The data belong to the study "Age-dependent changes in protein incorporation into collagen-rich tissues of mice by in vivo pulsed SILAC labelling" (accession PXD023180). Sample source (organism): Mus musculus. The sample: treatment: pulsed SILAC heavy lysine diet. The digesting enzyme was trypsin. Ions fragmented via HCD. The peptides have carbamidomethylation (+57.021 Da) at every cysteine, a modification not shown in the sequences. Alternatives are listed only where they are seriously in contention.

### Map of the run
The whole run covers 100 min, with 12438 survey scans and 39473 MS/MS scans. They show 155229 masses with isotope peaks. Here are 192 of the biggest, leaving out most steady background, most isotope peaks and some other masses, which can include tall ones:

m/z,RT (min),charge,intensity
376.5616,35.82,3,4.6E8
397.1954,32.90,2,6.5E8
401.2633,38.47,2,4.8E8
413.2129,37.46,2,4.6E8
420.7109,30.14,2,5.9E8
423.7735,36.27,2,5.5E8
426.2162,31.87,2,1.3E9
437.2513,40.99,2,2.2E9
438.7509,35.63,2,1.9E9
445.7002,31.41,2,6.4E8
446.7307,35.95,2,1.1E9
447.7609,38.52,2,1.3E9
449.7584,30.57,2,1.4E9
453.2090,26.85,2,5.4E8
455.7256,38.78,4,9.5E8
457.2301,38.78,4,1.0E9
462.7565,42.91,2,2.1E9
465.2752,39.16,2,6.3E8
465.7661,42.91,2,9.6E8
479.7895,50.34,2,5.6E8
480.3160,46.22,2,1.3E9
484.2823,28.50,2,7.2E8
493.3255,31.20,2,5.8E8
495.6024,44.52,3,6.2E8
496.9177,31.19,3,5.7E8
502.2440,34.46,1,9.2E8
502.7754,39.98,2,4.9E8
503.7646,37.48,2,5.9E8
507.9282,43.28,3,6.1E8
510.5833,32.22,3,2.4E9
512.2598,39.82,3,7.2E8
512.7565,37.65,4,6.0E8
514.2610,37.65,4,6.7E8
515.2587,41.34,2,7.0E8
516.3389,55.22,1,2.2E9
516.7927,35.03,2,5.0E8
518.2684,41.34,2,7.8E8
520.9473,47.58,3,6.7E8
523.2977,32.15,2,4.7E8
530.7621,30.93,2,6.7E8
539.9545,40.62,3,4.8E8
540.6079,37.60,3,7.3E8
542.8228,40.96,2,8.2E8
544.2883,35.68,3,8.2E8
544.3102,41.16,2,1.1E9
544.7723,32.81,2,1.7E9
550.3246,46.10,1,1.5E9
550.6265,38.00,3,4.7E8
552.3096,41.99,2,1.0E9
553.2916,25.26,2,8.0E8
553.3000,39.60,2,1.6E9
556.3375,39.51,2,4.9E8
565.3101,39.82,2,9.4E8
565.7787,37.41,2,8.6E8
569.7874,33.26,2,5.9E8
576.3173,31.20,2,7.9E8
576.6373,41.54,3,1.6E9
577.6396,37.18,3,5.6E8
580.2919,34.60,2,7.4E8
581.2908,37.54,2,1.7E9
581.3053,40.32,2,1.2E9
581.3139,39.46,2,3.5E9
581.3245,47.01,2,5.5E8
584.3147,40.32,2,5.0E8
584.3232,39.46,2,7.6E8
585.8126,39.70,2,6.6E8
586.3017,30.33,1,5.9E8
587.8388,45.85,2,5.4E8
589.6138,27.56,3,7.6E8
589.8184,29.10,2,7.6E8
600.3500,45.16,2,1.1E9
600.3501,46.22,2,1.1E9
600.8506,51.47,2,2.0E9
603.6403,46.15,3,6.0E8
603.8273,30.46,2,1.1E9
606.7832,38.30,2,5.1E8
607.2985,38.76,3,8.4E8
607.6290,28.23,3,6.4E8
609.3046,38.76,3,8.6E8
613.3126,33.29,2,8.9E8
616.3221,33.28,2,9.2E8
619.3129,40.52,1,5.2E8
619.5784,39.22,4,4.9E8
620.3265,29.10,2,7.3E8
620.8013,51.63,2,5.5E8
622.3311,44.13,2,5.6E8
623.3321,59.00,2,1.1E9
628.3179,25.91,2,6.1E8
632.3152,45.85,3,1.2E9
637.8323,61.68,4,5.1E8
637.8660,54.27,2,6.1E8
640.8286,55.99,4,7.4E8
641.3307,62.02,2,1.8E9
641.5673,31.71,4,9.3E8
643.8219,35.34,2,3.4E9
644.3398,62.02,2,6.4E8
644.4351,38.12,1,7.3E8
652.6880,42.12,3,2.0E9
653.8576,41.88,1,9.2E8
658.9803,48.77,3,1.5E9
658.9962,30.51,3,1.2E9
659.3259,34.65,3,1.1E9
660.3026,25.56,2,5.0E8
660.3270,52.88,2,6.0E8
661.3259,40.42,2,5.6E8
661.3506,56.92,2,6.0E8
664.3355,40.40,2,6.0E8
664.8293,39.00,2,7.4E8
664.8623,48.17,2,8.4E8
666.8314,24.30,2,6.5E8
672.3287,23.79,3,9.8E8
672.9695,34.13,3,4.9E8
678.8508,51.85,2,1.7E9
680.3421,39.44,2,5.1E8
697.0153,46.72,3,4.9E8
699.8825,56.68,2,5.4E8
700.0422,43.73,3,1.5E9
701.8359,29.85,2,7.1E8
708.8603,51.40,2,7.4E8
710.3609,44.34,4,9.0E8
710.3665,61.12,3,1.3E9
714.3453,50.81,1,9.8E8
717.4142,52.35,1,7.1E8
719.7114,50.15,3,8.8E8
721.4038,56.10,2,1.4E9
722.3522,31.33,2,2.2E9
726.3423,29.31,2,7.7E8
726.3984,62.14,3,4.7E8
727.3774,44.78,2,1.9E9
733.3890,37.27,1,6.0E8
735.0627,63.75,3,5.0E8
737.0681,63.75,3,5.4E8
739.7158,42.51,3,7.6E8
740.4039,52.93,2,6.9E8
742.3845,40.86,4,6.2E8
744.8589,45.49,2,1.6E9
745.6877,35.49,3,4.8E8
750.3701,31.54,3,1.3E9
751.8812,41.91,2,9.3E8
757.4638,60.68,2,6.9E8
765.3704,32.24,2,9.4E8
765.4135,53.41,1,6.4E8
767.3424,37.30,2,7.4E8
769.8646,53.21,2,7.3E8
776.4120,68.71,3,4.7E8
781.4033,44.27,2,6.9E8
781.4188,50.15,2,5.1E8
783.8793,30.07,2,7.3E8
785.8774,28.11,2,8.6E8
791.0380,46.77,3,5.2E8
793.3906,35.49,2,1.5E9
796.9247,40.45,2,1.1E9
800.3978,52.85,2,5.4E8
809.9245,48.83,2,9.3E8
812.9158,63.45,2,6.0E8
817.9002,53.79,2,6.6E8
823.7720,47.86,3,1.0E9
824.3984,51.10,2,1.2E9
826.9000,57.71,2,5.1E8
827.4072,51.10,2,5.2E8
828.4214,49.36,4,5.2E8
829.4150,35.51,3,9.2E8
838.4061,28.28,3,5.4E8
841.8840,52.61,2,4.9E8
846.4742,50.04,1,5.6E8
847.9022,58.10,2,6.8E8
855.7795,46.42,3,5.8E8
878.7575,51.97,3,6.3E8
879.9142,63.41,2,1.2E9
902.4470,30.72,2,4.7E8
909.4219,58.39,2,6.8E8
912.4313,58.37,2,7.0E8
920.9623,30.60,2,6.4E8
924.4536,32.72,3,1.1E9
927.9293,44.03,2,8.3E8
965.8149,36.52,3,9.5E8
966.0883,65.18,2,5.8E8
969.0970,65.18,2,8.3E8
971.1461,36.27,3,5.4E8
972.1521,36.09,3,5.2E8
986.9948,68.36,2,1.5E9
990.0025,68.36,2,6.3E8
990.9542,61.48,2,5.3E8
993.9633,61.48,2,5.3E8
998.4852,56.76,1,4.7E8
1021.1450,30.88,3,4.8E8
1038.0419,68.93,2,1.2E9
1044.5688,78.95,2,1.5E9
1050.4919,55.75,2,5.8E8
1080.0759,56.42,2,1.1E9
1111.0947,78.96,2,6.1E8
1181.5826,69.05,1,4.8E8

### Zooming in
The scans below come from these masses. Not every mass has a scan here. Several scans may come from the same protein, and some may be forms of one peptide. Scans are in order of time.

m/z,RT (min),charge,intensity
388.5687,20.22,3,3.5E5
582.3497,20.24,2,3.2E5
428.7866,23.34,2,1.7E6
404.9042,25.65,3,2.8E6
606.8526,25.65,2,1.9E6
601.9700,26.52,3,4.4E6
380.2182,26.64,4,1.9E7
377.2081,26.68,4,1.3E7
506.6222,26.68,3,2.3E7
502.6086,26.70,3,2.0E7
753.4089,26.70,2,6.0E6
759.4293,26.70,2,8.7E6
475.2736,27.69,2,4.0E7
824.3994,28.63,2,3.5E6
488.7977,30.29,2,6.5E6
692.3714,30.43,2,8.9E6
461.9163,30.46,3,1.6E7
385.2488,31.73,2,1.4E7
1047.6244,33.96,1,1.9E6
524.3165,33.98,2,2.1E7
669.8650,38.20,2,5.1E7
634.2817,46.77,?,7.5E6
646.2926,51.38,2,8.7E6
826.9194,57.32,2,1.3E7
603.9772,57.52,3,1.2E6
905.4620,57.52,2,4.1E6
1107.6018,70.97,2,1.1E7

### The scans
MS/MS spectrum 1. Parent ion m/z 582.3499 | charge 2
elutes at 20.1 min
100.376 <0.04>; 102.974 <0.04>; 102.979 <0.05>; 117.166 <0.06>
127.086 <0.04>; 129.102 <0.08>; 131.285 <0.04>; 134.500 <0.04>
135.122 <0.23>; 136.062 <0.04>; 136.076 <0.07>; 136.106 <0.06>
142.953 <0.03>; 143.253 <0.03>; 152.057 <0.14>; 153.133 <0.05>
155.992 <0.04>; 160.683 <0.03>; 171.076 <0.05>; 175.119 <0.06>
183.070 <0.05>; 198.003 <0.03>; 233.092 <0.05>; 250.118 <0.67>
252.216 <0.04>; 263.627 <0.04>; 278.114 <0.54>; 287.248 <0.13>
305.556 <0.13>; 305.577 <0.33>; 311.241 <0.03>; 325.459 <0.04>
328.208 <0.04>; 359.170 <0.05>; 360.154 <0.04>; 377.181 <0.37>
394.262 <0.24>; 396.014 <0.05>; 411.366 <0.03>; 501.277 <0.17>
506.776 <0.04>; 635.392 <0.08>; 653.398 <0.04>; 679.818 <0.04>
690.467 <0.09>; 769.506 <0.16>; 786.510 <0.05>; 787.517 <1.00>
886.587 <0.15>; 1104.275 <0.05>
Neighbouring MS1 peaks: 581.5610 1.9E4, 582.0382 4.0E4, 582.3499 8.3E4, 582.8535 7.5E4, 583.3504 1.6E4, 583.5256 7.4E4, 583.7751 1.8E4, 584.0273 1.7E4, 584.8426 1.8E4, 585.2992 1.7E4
Explained peaks:
153.133: y1 +K(+6)
287.248: y2 +K(+6)
690.467: y6
787.517: y7 +P
394.262: y7 2+
886.587: y8 +V
278.114: b2 +NY
377.181: b3 +V
135.122: y1-H2O
136.106: y1-NH3
769.506: y7-H2O
359.170: b3-H2O
360.154: b3-NH3
250.118: a2
501.277: internal-PPK(+6)GD
635.392: internal-PPK(+6)GDK(+6)
136.076: immonium Y
What it could be:
1. NYVPPK(+6)GDK(+6)K(+6) 99%
From: High mobility group protein B2 (Hmgb2, P30681)

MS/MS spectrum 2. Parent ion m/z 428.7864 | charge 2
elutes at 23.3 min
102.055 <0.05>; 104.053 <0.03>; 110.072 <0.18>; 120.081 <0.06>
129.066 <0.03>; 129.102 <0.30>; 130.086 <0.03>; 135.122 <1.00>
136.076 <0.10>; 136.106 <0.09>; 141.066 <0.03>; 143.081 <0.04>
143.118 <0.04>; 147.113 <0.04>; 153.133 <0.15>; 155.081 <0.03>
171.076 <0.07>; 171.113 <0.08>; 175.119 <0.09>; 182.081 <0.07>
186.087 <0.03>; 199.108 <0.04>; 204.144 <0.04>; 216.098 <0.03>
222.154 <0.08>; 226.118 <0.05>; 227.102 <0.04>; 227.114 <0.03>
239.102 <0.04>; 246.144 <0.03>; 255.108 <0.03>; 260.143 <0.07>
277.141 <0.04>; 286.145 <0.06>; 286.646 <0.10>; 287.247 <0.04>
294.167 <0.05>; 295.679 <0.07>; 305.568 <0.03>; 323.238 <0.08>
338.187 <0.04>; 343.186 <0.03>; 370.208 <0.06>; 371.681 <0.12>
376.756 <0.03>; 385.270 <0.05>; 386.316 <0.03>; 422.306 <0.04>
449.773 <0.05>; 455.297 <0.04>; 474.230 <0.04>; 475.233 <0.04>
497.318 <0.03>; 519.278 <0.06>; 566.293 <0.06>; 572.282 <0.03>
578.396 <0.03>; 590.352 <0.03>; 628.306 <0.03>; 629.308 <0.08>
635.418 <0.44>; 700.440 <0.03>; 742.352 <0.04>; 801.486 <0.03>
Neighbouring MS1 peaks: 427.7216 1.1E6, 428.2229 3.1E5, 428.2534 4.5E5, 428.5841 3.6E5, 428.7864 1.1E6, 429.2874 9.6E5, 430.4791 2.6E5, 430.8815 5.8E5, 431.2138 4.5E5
Explained peaks:
153.133: y1 +K(+6)
323.238: y3 +GI
422.306: y4 +V
578.396: y6 +GV
635.418: y7 +G
385.270: y8 2+ +K(+6)
222.154: b2 +SK(+6)
135.122: y1-H2O
136.106: y1-NH3
376.756: y8-NH3 2+
204.144: b2-H2O
What it could be:
1. SK(+6)GGVVGIK(+6) 99%
From: Fructose-bisphosphate aldolase A (Aldoa, P05064)

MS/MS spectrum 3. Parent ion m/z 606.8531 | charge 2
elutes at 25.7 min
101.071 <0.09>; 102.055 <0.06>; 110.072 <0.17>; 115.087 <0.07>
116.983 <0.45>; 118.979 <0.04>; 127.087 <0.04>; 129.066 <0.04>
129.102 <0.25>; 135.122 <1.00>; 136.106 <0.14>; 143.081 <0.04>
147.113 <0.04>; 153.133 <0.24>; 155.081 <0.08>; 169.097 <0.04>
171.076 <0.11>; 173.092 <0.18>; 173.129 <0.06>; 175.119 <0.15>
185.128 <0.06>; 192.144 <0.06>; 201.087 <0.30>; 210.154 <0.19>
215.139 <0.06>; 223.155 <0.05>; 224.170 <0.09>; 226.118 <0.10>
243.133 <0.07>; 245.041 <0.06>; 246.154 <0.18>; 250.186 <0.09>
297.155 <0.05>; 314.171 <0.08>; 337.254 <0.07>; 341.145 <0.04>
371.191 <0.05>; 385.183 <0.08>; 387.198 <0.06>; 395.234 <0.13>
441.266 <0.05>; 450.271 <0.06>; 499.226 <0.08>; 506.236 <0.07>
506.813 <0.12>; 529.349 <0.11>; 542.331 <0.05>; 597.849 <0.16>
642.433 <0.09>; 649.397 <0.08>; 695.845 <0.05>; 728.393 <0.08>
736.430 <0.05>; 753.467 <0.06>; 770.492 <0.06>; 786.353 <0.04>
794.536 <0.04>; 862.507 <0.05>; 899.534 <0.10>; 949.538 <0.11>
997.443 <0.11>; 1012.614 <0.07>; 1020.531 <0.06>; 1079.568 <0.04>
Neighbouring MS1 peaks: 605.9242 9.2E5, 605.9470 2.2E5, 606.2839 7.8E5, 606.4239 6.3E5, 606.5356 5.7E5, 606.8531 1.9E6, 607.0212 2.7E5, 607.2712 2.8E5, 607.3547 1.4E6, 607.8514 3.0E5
Explained peaks:
153.133: y1 +K(+6)
224.170: y2 +A
337.254: y3 +L
728.393: y6 +FED
862.507: y7 +K(+6)
949.538: y8 +S
542.331: y9 2+ +K(+6)
135.122: y1-H2O
136.106: y1-NH3
246.154: b2-H2O
102.055: a1
597.849: p-H2O 2+
What it could be:
1. EK(+6)SK(+6)FEDLAK(+6) 99%
From: High mobility group protein B2 (Hmgb2, P30681)

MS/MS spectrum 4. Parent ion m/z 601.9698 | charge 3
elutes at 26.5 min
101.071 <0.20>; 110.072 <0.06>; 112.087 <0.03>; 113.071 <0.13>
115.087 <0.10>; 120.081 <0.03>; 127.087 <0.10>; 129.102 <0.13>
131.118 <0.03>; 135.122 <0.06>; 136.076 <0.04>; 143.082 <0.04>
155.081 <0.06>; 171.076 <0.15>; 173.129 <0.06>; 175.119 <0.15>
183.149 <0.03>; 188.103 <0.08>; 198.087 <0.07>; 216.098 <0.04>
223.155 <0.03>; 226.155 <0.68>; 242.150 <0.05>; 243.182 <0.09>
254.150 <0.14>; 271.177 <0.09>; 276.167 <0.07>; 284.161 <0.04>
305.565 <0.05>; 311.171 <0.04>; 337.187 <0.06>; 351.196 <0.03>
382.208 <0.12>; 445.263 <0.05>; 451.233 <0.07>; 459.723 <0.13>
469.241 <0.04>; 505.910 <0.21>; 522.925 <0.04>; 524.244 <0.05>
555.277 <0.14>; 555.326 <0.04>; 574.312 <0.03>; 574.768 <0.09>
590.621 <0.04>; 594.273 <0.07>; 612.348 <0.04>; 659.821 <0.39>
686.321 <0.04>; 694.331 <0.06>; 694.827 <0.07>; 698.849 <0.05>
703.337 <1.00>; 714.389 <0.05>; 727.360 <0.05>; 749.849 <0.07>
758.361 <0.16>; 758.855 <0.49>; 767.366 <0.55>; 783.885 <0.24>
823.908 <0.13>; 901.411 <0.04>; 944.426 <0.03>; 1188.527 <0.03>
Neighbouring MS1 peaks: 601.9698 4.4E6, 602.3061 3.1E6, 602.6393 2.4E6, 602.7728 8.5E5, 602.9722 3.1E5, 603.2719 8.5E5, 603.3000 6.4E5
Explained peaks:
175.119: y1 +R
445.263: y3 +NR
574.312: y4 +E
459.723: y7 2+ +NTE
524.244: y8 2+ +E
574.768: y9 2+ +T
659.821: y11 2+ +IG
767.366: y13 2+ +QS
823.908: y14 2+ +L
271.177: b2 +R(cit)L
686.321: y5-NH3
901.411: y7-NH3
1188.527: y10-NH3
594.273: y10-H2O 2+
694.331: y12-H2O 2+
694.827: y12-NH3 2+
758.361: y13-H2O 2+
758.855: y13-NH3 2+
254.150: b2-NH3
127.087: b2-H2O 2+
382.208: b3-NH3
469.241: b4-NH3
243.182: a2
188.103: internal-QS-CO
198.087: internal-QS-H2O
216.098: internal-QS
242.150: internal-LQ
101.071: immonium Q
112.087: immonium R-NH3
What it could be:
1. R(cit)LQSIGTENTEENRR 90%
From: Fructose-bisphosphate aldolase A (Aldoa, P05064)

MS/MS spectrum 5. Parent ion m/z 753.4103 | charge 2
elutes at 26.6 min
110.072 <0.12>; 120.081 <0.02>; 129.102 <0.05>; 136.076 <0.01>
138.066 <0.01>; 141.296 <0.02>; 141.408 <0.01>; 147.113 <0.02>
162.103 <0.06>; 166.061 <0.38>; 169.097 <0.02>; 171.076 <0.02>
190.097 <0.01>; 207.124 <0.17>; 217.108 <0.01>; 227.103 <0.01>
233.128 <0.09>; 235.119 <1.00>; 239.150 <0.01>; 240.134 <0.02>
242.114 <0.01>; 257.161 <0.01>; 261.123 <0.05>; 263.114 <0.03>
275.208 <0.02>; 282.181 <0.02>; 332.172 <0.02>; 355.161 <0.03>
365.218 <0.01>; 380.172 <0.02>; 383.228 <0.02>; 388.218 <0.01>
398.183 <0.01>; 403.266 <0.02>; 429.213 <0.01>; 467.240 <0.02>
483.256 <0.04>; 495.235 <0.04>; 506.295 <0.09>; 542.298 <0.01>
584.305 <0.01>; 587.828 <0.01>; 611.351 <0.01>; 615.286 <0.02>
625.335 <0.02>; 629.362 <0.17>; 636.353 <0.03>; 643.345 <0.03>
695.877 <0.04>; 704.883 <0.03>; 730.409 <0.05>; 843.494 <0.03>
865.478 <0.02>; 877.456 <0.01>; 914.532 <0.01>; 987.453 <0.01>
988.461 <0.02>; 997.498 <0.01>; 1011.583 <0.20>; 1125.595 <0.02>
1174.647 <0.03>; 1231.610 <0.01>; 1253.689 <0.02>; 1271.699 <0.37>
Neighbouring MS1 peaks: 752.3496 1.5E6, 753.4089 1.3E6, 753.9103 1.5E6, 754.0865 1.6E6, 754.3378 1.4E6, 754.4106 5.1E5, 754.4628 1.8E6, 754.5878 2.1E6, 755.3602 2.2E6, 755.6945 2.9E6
Explained peaks:
147.113: y1 +K
275.208: y2 +K
403.266: y3 +Q
629.362: y5 +PE
730.409: y6 +T
843.494: y7 +L
914.532: y8 +A
1011.583: y9 +P
506.295: y9 2+
1174.647: y10 +Y
587.828: y10 2+
1271.699: y11 +P
636.353: y11 2+
704.883: y12 2+ +H
235.119: b2 +PH
332.172: b3 +P
495.235: b4 +Y
877.456: b8
1231.610: b11 +PEQ
129.102: y1-H2O
611.351: y5-H2O
1253.689: y11-H2O
695.877: y12-H2O 2+
217.108: b2-H2O
207.124: a2
467.240: a4
169.097: internal-PA
227.103: internal-PE
233.128: internal-PY-CO
257.161: internal-QK
261.123: internal-PY
282.181: internal-PAL
355.161: internal-PEQ
383.228: internal-PALT
398.183: internal-HPY
429.213: internal-PYPA
483.256: internal-PEQK
542.298: internal-PYPAL
643.345: internal-PYPALT
110.072: immonium H
136.076: immonium Y
What it could be:
1. PHPYPALTPEQKK 99%
From: Fructose-bisphosphate aldolase A (Aldoa, P05064)

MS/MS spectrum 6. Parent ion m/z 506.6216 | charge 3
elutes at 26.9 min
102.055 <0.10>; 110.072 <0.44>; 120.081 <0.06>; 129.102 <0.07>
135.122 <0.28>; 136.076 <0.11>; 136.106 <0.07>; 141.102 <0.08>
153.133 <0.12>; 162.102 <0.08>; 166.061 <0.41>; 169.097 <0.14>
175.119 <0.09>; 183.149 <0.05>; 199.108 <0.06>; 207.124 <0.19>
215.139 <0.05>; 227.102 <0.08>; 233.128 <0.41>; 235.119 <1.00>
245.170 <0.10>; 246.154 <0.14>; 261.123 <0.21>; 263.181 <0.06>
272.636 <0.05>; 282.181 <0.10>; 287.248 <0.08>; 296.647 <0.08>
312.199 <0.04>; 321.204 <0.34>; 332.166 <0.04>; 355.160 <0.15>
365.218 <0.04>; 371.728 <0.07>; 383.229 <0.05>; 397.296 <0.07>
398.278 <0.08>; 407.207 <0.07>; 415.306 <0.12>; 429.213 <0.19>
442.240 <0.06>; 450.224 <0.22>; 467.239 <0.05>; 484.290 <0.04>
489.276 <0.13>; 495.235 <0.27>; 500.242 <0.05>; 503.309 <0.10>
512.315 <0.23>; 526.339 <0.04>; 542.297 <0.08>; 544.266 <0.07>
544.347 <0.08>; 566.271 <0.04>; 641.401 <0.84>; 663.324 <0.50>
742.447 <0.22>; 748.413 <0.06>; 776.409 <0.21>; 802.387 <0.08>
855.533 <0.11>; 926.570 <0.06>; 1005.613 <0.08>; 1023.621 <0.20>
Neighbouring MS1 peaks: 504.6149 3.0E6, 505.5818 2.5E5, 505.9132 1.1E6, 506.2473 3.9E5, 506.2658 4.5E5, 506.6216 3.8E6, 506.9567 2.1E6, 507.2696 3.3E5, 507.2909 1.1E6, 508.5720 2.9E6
Against scan 5, the neutral mass is about 12.04 Da heavier. Recurring here: that scan's b2 and b4. Moved by the same mass: scan 5's y2 to 287.248, y3 to 415.306, y5 to 641.401, y6 to 742.447, y7 to 855.533.
Explained peaks:
153.133: y1 +K(+6)
287.248: y2 +K(+6)
415.306: y3 +Q
544.347: y4 +E
641.401: y5 +P
321.204: y5 2+
742.447: y6 +T
371.728: y6 2+
855.533: y7 +L
926.570: y8 +A
1023.621: y9 +P
512.315: y9 2+
235.119: b2 +PH
495.235: b4 +PY
296.647: b5 2+ +P
663.324: b6 +A
776.409: b7 +L
135.122: y1-H2O
136.106: y1-NH3
397.296: y3-H2O
398.278: y3-NH3
526.339: y4-H2O
312.199: y5-H2O 2+
1005.613: y9-H2O
503.309: y9-H2O 2+
207.124: a2
467.239: a4
748.413: a7
141.102: internal-PA-CO
169.097: internal-PA
199.108: internal-TP
215.139: internal-LT
227.102: internal-PE
233.128: internal-PY-CO
261.123: internal-PY
263.181: internal-QK(+6)
282.181: internal-PAL
355.160: internal-PEQ
383.229: internal-PALT
429.213: internal-PYPA
489.276: internal-PEQK(+6)
542.297: internal-PYPAL
102.055: immonium E
110.072: immonium H
136.076: immonium Y
What it could be:
1. PHPYPALTPEQK(+6)K(+6) 99%
From: Fructose-bisphosphate aldolase A (Aldoa, P05064)

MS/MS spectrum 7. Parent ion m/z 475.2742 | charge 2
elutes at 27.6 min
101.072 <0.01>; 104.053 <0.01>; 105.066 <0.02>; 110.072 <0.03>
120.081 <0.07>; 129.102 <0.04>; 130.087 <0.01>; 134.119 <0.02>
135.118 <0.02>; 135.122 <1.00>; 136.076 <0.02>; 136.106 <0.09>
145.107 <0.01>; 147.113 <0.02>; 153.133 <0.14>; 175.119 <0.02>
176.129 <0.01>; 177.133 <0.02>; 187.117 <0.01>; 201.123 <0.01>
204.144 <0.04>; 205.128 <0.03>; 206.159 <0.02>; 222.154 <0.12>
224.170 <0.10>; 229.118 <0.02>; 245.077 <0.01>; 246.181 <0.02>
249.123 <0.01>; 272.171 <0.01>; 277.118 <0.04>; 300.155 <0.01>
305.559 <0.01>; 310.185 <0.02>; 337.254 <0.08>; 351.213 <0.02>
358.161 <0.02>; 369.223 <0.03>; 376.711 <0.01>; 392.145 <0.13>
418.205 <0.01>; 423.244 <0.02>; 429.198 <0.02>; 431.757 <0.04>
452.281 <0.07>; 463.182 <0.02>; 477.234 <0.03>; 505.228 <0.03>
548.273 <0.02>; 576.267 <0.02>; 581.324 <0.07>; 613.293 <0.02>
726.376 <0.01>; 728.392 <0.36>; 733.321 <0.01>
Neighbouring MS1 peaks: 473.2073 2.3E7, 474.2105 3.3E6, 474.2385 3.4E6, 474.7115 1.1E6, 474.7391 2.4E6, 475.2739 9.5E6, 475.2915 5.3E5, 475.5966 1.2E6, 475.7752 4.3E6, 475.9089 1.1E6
Against scan 3, the neutral mass is about 263.16 Da lighter. Shared peaks include scan 3's y1, y2, y3 and y6.
Explained peaks:
153.133: y1 +K(+6)
224.170: y2 +A
337.254: y3 +L
452.281: y4 +D
581.324: y5 +E
728.392: y6 +F
431.757: y7 2+ +K(+6)
222.154: b2 +SK(+6)
369.223: b3 +F
613.293: b5 +ED
726.376: b6 +L
135.122: y1-H2O
136.106: y1-NH3
206.159: y2-H2O
423.244: y7-NH3 2+
204.144: b2-H2O
205.128: b2-NH3
351.213: b3-H2O
201.123: internal-DL-CO
229.118: internal-DL
245.077: internal-ED
249.123: internal-FE-CO
277.118: internal-FE
300.155: internal-DLA
358.161: internal-EDL
392.145: internal-FED
429.198: internal-EDLA
505.228: internal-FEDL
120.081: immonium F
What it could be:
1. SK(+6)FEDLAK(+6) 99%
From: High mobility group protein B2 (Hmgb2, P30681)

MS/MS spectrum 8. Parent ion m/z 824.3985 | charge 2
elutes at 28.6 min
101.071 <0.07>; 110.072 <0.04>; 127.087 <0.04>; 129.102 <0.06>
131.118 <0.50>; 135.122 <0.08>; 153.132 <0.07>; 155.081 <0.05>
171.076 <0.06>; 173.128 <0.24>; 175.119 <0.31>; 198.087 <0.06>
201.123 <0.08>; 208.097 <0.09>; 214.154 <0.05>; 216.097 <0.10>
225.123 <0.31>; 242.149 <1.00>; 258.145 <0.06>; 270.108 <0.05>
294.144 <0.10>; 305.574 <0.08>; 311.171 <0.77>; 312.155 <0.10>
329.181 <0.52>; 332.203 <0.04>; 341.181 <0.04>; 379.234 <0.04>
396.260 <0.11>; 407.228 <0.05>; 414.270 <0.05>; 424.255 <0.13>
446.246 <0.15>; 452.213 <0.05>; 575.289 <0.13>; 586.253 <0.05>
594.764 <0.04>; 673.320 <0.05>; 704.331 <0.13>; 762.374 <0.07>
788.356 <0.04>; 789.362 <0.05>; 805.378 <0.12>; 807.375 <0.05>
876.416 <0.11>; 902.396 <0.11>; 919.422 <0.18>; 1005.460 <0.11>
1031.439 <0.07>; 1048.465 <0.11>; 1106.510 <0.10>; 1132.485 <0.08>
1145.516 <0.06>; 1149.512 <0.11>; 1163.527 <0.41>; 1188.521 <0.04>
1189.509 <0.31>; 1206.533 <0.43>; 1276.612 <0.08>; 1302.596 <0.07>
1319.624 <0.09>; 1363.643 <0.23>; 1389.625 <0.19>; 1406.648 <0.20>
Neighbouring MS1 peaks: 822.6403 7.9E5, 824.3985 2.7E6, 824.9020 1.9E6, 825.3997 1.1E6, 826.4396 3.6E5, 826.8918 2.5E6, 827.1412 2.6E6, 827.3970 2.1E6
Explained peaks:
175.119: y1 +R
332.203: y2 +R(cit)
446.246: y3 +N
575.289: y4 +E
704.331: y5 +E
805.378: y6 +T
919.422: y7 +N
1048.465: y8 +E
1149.512: y9 +T
1206.533: y10 +G
1319.624: y11 +I
1406.648: y12 +S
242.149: b2 +LQ
329.181: b3 +S
788.356: y6-NH3
902.396: y7-NH3
1031.439: y8-NH3
1132.485: y9-NH3
1188.521: y10-H2O
1189.509: y10-NH3
594.764: y10-H2O 2+
1302.596: y11-NH3
1389.625: y12-NH3
225.123: b2-NH3
311.171: b3-H2O
312.155: b3-NH3
424.255: b4-H2O
214.154: a2
173.128: internal-SI-CO
198.087: internal-QS-H2O
201.123: internal-SI
216.097: internal-QS
258.145: internal-SIG
101.071: immonium Q
What it could be:
1. LQSIGTENTEENR(cit)R 90%
From: Fructose-bisphosphate aldolase A (Aldoa, P05064)

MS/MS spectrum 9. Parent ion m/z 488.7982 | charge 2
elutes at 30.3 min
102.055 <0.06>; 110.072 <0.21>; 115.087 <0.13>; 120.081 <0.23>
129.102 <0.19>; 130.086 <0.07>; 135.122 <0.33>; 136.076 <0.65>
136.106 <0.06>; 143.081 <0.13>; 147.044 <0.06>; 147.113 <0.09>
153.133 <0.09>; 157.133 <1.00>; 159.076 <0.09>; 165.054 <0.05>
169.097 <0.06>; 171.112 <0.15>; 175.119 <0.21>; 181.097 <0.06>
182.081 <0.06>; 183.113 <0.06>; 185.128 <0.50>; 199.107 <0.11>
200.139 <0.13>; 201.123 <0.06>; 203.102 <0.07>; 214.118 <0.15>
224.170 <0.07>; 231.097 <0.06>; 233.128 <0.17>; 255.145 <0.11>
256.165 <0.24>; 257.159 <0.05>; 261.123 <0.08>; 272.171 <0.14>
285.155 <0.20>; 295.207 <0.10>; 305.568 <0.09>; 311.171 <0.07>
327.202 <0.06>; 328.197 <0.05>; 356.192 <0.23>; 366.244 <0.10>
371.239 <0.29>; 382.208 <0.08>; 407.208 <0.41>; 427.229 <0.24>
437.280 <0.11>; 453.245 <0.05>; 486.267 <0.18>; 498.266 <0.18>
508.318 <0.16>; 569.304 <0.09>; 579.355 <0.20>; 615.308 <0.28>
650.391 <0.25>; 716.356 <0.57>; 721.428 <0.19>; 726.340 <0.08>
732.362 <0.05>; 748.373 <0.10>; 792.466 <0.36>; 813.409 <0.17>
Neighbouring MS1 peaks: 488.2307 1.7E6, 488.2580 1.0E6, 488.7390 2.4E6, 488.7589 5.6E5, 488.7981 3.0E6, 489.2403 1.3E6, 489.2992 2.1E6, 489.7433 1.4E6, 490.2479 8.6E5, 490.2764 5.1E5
Explained peaks:
153.133: y1 +K(+6)
224.170: y2 +A
295.207: y3 +A
366.244: y4 +A
437.280: y5 +A
508.318: y6 +A
579.355: y7 +A
650.391: y8 +A
721.428: y9 +A
143.081: b2 +AA
256.165: b3 +I
327.202: b4 +A
135.122: y1-H2O
136.106: y1-NH3
115.087: a2
What it could be:
1. AAIAAAAAAAAK(+6) 99%
From: a variant or close relative of Large ribosomal subunit protein eL14 (Rpl14, Q9CR57)

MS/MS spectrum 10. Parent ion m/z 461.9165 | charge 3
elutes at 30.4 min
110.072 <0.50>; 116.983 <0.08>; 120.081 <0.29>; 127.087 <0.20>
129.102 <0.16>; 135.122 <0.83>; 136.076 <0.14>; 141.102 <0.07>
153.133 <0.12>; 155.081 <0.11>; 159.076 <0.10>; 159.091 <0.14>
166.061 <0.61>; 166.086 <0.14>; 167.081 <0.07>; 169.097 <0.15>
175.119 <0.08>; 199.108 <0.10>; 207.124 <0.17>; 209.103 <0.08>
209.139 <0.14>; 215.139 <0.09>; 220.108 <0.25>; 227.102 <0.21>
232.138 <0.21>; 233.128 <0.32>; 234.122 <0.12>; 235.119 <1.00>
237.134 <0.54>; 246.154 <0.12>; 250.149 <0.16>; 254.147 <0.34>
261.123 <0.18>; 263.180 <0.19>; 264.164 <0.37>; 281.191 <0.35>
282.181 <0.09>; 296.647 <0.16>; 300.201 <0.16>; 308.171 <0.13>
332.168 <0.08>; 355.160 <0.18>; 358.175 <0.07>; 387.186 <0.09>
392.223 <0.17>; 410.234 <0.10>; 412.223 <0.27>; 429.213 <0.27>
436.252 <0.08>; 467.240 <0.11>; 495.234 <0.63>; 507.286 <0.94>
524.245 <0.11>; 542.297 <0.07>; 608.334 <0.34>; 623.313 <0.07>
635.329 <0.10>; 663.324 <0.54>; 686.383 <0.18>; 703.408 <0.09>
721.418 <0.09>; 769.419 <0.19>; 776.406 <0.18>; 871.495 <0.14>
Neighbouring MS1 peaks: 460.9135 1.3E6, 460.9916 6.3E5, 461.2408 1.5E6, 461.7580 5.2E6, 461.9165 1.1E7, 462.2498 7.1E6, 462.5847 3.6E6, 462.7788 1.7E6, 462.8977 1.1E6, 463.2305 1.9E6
Relative to scan 6, the neutral mass is about 134.12 Da lighter. The peaks in common include that scan's b2, b4, b5 2+, b6, b7 and y1. Moved by the same mass, divided by the ion's charge: scan 6's y3 to 281.191 (y2 here), y4 to 410.234 (y3 here), y5 to 507.286 (y4 here), y5 2+ to 254.147 (y4 2+ here), y6 to 608.334 (y5 here).
Explained peaks:
153.133: y1 +K(+6)
281.191: y2 +Q
410.234: y3 +E
507.286: y4 +P
254.147: y4 2+
608.334: y5 +T
721.418: y6 +L
235.119: b2 +PH
332.168: b3 +P
495.234: b4 +Y
296.647: b5 2+ +P
663.324: b6 +A
776.406: b7 +L
135.122: y1-H2O
263.180: y2-H2O
264.164: y2-NH3
392.223: y3-H2O
703.408: y6-H2O
871.495: y8-H2O
436.252: y8-H2O 2+
635.329: y11-NH3 2+
207.124: a2
467.240: a4
141.102: internal-PA-CO
169.097: internal-PA
199.108: internal-TP
215.139: internal-LT
227.102: internal-PE
233.128: internal-PY-CO
261.123: internal-PY
282.181: internal-PAL
355.160: internal-PEQ
358.175: internal-PYP
429.213: internal-PYPA
542.297: internal-PYPAL
110.072: immonium H
136.076: immonium Y
What it could be:
1. PHPYPALTPEQK(+6) 99%
From: Fructose-bisphosphate aldolase A (Aldoa, P05064)

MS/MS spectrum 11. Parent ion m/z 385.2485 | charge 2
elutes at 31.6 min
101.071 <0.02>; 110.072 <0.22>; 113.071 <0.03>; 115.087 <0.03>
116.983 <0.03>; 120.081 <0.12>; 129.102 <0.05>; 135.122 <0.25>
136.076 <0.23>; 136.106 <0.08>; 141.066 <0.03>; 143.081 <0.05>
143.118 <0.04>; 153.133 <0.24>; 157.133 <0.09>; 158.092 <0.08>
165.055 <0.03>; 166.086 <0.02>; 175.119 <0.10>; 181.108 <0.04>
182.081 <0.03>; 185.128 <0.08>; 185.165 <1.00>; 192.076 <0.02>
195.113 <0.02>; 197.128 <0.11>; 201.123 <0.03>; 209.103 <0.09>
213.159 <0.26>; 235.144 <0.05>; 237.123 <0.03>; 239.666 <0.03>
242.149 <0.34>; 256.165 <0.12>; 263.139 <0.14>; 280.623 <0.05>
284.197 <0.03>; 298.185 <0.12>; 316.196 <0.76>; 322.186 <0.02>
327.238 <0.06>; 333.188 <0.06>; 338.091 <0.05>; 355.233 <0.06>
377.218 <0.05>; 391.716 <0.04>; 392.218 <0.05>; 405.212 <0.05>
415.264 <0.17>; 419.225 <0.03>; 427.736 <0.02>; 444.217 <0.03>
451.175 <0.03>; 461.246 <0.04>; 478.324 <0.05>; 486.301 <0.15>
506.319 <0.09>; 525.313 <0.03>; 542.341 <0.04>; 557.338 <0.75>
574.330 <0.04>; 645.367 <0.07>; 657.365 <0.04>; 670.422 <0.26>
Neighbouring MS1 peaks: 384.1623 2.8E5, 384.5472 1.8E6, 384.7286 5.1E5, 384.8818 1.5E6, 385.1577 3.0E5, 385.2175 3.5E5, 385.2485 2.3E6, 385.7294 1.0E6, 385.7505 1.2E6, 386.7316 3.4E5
Explained peaks:
153.133: y1 +K(+6)
316.196: y2 +Y
415.264: y3 +V
486.301: y4 +A
557.338: y5 +A
670.422: y6 +L
213.159: b2 +VL
284.197: b3 +A
355.233: b4 +A
135.122: y1-H2O
136.106: y1-NH3
298.185: y2-H2O
235.144: y4-NH3 2+
185.165: a2
327.238: a4
115.087: internal-AA-CO
143.081: internal-AA
157.133: internal-LA-CO
185.128: internal-LA
242.149: internal-AAV
256.165: internal-LAA
263.139: internal-VY
405.212: internal-AAVY
136.076: immonium Y
What it could be:
1. VLAAVYK(+6) 99%
From: Fructose-bisphosphate aldolase A (Aldoa, P05064) (or a close relative)

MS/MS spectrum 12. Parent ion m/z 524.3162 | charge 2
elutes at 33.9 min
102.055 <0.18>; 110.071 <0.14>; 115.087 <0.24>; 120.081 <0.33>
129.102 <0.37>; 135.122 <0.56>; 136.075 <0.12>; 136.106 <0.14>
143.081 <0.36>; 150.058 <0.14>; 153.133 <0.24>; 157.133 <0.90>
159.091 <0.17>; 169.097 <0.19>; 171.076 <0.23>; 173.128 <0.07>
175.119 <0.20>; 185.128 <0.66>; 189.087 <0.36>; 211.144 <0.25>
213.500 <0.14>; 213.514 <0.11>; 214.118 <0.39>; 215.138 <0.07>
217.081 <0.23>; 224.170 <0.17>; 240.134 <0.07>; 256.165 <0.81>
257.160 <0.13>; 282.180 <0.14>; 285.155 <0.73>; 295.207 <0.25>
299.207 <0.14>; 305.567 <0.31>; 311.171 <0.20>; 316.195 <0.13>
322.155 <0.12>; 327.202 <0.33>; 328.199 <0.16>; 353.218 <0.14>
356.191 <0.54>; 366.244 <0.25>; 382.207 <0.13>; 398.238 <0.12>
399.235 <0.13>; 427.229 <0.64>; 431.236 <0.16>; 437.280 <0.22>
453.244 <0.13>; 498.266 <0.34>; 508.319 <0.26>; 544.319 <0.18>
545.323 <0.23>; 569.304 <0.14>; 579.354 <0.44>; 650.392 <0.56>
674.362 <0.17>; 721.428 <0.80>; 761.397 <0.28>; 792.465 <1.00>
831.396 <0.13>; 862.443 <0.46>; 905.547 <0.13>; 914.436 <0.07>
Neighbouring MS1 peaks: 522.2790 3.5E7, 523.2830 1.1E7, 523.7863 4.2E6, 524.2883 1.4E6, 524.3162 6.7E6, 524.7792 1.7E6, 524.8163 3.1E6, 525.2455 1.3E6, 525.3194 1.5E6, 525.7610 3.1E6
Explained peaks:
153.133: y1 +K(+6)
224.170: y2 +A
295.207: y3 +A
366.244: y4 +A
437.280: y5 +A
508.319: y6 +A
579.354: y7 +A
650.392: y8 +A
721.428: y9 +A
792.465: y10 +A
905.547: y11 +I
143.081: b2 +AA
256.165: b3 +I
327.202: b4 +A
398.238: b5 +A
135.122: y1-H2O
136.106: y1-NH3
115.087: a2
299.207: a4
214.118: internal-AAA
285.155: internal-AAAA
What it could be:
1. AAIAAAAAAAAAK(+6) 99%
From: Large ribosomal subunit protein eL14 (Rpl14, Q9CR57)

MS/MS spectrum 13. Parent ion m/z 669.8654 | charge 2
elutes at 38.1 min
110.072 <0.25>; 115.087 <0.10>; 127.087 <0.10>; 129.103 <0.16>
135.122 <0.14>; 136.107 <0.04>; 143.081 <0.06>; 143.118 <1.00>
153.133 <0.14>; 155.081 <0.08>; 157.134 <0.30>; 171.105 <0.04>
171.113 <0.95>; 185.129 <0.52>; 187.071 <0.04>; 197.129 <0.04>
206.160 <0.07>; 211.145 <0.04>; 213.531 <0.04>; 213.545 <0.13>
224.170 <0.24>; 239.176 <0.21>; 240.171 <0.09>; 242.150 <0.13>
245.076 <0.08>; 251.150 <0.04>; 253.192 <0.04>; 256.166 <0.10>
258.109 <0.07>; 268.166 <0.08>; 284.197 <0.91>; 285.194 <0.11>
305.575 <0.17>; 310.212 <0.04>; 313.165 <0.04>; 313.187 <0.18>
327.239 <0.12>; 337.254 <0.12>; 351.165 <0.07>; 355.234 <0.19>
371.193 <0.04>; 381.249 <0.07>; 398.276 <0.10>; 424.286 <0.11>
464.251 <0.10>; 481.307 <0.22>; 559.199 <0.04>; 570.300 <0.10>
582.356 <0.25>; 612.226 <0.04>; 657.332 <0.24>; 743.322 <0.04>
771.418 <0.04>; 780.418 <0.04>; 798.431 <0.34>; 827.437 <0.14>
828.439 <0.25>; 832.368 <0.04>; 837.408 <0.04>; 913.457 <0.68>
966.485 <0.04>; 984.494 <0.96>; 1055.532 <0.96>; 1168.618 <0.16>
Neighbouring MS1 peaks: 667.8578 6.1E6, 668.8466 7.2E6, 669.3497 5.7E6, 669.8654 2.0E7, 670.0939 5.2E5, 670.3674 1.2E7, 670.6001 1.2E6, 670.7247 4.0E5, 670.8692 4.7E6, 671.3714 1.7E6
Explained peaks:
153.133: y1 +K(+6)
224.170: y2 +A
337.254: y3 +I
424.286: y4 +S
481.307: y5 +G
582.356: y6 +T
798.431: y8 +ES
913.457: y9 +D
984.494: y10 +A
1055.532: y11 +A
1168.618: y12 +L
171.113: b2 +GI
284.197: b3 +L
355.234: b4 +A
135.122: y1-H2O
136.107: y1-NH3
206.160: y2-H2O
780.418: y8-H2O
966.485: y10-H2O
143.118: a2
327.239: a4
115.087: internal-AA-CO
143.081: internal-AA
157.134: internal-LA-CO
185.129: internal-LA
187.071: internal-AD
245.076: internal-DE
256.166: internal-LAA
258.109: internal-AAD
371.193: internal-LAAD
What it could be:
1. GILAADESTGSIAK(+6) 99%
From: Fructose-bisphosphate aldolase A (Aldoa, P05064)

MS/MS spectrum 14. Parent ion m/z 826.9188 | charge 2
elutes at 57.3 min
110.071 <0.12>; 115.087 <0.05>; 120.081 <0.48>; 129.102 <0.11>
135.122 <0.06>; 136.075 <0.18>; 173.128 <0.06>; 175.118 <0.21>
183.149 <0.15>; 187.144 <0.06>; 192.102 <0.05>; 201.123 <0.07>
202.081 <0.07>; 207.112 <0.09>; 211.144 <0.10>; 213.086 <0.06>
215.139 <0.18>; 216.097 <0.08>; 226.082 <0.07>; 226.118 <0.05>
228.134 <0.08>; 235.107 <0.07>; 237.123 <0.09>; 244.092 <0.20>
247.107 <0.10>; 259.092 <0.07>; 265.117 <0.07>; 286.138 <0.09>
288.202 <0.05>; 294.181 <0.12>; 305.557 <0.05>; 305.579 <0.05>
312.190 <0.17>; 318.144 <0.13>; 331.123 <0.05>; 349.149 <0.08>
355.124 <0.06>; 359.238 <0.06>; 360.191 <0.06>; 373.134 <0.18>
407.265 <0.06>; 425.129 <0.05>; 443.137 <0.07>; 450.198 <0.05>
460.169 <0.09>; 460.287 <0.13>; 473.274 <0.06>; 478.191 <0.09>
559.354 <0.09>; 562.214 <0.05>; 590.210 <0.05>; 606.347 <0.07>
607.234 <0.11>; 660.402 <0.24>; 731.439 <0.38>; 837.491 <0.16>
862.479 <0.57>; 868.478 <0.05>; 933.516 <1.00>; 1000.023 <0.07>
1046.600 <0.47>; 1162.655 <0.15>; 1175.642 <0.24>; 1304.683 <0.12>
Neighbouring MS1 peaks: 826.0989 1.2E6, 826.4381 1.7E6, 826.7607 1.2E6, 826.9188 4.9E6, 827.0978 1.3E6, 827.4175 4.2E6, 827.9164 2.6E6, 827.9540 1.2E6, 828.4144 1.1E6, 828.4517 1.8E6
Explained peaks:
175.118: y1 +R
288.202: y2 +L
359.238: y3 +A
460.287: y4 +T
559.354: y5 +V
660.402: y6 +T
731.439: y7 +A
862.479: y8 +M
933.516: y9 +A
1046.600: y10 +I
1175.642: y11 +E
1304.683: y12 +E
235.107: b2 +FS
349.149: b3 +N
478.191: b4 +E
607.234: b5 +E
590.210: b5-NH3
207.112: a2
450.198: a4
173.128: internal-TV-CO
201.123: internal-TV
202.081: internal-SN
216.097: internal-NE-CO
226.082: internal-NE-H2O
244.092: internal-NE
259.092: internal-EE
331.123: internal-SNE
355.124: internal-NEE-H2O
373.134: internal-NEE
460.169: internal-SNEE
120.081: immonium F
What it could be:
1. FSNEEIAMATVTALR 99%
From: Fructose-bisphosphate aldolase A (Aldoa, P05064)

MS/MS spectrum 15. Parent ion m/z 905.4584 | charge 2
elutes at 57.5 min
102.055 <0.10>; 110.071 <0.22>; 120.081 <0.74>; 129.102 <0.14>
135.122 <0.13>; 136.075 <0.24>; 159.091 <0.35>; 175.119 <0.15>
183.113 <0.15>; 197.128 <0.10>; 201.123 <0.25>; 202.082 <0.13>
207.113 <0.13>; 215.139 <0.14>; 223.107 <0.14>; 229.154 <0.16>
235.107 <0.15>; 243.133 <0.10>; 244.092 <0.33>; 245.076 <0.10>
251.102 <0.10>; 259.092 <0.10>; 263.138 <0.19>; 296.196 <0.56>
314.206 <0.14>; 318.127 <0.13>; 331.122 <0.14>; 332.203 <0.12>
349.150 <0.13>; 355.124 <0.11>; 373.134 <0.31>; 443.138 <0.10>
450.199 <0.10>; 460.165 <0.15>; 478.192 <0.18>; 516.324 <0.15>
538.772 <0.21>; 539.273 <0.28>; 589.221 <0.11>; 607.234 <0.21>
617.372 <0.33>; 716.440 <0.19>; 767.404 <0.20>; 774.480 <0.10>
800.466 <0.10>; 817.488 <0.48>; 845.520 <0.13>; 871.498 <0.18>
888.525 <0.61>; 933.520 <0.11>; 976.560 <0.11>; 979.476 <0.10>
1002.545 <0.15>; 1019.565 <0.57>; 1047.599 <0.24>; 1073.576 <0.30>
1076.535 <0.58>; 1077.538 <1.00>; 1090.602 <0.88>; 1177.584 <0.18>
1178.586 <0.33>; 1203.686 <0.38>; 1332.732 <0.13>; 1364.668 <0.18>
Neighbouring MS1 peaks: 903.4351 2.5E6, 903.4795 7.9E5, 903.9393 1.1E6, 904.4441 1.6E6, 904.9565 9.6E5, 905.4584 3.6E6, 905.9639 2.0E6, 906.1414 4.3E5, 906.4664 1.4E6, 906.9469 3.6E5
Compared with scan 14, the neutral mass is about 157.08 Da heavier. Recurring here: that scan's b2, b3, b4, b5 and y1. Moved by the same mass: scan 14's y3 to 516.324 (y4 here), y4 to 617.372 (y5 here), y5 to 716.440 (y6 here), y6 to 817.488 (y7 here), y7 to 888.525 (y8 here).
Explained peaks:
175.119: y1 +R
332.203: y2 +R(cit)
516.324: y4 +AL
617.372: y5 +T
716.440: y6 +V
817.488: y7 +T
888.525: y8 +A
1019.565: y9 +M
1090.602: y10 +A
1203.686: y11 +I
1332.732: y12 +E
235.107: b2 +FS
349.150: b3 +N
478.192: b4 +E
607.234: b5 +E
800.466: y7-NH3
871.498: y8-NH3
1002.545: y9-NH3
1073.576: y10-NH3
589.221: b5-H2O
207.113: a2
450.199: a4
183.113: internal-TV-H2O
201.123: internal-TV
202.082: internal-SN
215.139: internal-EI-CO
243.133: internal-EI
244.092: internal-NE
259.092: internal-EE
331.122: internal-SNE
355.124: internal-NEE-H2O
373.134: internal-NEE
460.165: internal-SNEE
102.055: immonium E
120.081: immonium F
What it could be:
1. FSNEEIAMATVTALR(cit)R 85%
From: Fructose-bisphosphate aldolase A (Aldoa, P05064)

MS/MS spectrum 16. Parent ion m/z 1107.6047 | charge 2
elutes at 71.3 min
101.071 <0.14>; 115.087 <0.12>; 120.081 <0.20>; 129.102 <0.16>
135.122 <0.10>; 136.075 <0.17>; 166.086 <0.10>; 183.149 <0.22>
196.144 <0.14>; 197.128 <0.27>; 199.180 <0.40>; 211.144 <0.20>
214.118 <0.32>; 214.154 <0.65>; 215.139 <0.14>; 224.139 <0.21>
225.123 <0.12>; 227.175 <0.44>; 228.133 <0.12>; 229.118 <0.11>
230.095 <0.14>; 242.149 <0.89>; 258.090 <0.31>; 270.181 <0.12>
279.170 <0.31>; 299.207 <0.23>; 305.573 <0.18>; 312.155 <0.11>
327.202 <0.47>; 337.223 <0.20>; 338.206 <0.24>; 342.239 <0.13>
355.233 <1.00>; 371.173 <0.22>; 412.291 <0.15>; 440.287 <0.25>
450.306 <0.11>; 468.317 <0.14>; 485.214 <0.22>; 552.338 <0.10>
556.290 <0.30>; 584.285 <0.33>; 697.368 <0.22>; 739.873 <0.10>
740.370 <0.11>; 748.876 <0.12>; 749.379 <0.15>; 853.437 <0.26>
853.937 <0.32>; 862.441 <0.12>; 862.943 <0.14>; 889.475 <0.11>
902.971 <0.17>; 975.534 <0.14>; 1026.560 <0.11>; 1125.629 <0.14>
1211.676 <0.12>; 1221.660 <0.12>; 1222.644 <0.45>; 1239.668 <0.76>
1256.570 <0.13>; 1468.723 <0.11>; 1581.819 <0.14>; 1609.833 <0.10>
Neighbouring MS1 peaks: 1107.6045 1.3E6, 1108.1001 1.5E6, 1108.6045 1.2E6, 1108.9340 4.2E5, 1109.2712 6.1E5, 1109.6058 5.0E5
Explained peaks:
166.086: y1 +F
279.170: y2 +L
975.534: y9
242.149: b2 +QL
355.233: b3 +L
468.317: b4 +L
1026.560: b9
1125.629: b10 +V
1239.668: b11 +N
748.876: b13 2+ +PC
1609.833: b14 +I
862.441: b16 2+ +GG
224.139: b2-H2O
225.123: b2-NH3
337.223: b3-H2O
338.206: b3-NH3
450.306: b4-H2O
552.338: b5-NH3
1221.660: b11-H2O
1222.644: b11-NH3
739.873: b13-H2O 2+
740.370: b13-NH3 2+
853.937: b16-NH3 2+
902.971: b17-H2O 2+
101.071: a1
214.154: a2
1211.676: a11
197.128: internal-LT-H2O
199.180: internal-LL-CO
214.118: internal-VN
215.139: internal-LT
227.175: internal-LL
228.133: internal-IGG
230.095: internal-PC-CO
258.090: internal-PC
270.181: internal-GVI
327.202: internal-IGGV
371.173: internal-PCI
485.214: internal-NPCI
584.285: internal-PCIGGV
120.081: immonium F
749.379: b13 2+ M+1
862.943: b16 2+ M+1
What it could be:
1. QLLLTADDRVNPCIGGVILF 99%
From: Fructose-bisphosphate aldolase A (Aldoa, P05064)

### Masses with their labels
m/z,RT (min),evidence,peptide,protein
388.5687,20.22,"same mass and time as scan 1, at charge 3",NYVPPK(+6)GDK(+6)K(+6),Hmgb2
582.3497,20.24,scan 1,NYVPPK(+6)GDK(+6)K(+6),Hmgb2
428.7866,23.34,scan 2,SK(+6)GGVVGIK(+6),Aldoa
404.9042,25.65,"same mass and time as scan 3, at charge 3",EK(+6)SK(+6)FEDLAK(+6),Hmgb2
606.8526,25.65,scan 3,EK(+6)SK(+6)FEDLAK(+6),Hmgb2
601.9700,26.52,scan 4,R(cit)LQSIGTENTEENRR,Aldoa
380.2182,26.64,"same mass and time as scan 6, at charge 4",PHPYPALTPEQK(+6)K(+6),Aldoa
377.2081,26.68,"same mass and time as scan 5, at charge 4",PHPYPALTPEQKK,Aldoa
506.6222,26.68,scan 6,PHPYPALTPEQK(+6)K(+6),Aldoa
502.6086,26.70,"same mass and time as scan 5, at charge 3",PHPYPALTPEQKK,Aldoa
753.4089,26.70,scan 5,PHPYPALTPEQKK,Aldoa
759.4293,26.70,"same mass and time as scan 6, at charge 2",PHPYPALTPEQK(+6)K(+6),Aldoa
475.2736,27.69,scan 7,SK(+6)FEDLAK(+6),Hmgb2
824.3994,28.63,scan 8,LQSIGTENTEENR(cit)R,Aldoa
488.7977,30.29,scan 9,AAIAAAAAAAAK(+6),a variant or close relative of Rpl14
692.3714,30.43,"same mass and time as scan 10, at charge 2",PHPYPALTPEQK(+6),Aldoa
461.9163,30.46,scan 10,PHPYPALTPEQK(+6),Aldoa
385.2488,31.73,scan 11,VLAAVYK(+6),Aldoa (or a close relative)
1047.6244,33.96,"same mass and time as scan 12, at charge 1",AAIAAAAAAAAAK(+6),Rpl14
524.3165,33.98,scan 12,AAIAAAAAAAAAK(+6),Rpl14
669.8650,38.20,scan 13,GILAADESTGSIAK(+6),Aldoa
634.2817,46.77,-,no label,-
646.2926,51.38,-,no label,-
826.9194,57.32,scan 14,FSNEEIAMATVTALR,Aldoa
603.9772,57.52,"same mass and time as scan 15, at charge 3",FSNEEIAMATVTALR(cit)R,Aldoa
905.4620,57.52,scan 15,FSNEEIAMATVTALR(cit)R,Aldoa
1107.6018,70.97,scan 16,QLLLTADDRVNPCIGGVILF,Aldoa

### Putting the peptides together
- Scans 1, 3 and 7: 3 peptides of High mobility group protein B2 (Hmgb2, P30681). These scans cover residues 56-65 and 77-86 of its 210 residues.
- Scans 2, 4, 5, 6, 8, 10, 11, 13, 14, 15 and 16: 10 peptides of Fructose-bisphosphate aldolase A (Aldoa, P05064). These scans cover residues 2-14, 29-57, 61-80, 100-108, 209-215 and 244-259 of its 364 residues. 1 of the peptides could also come from a close relative.
- Scans 9 and 12: 2 peptides of Large ribosomal subunit protein eL14 (Rpl14, Q9CR57) or of its close relatives.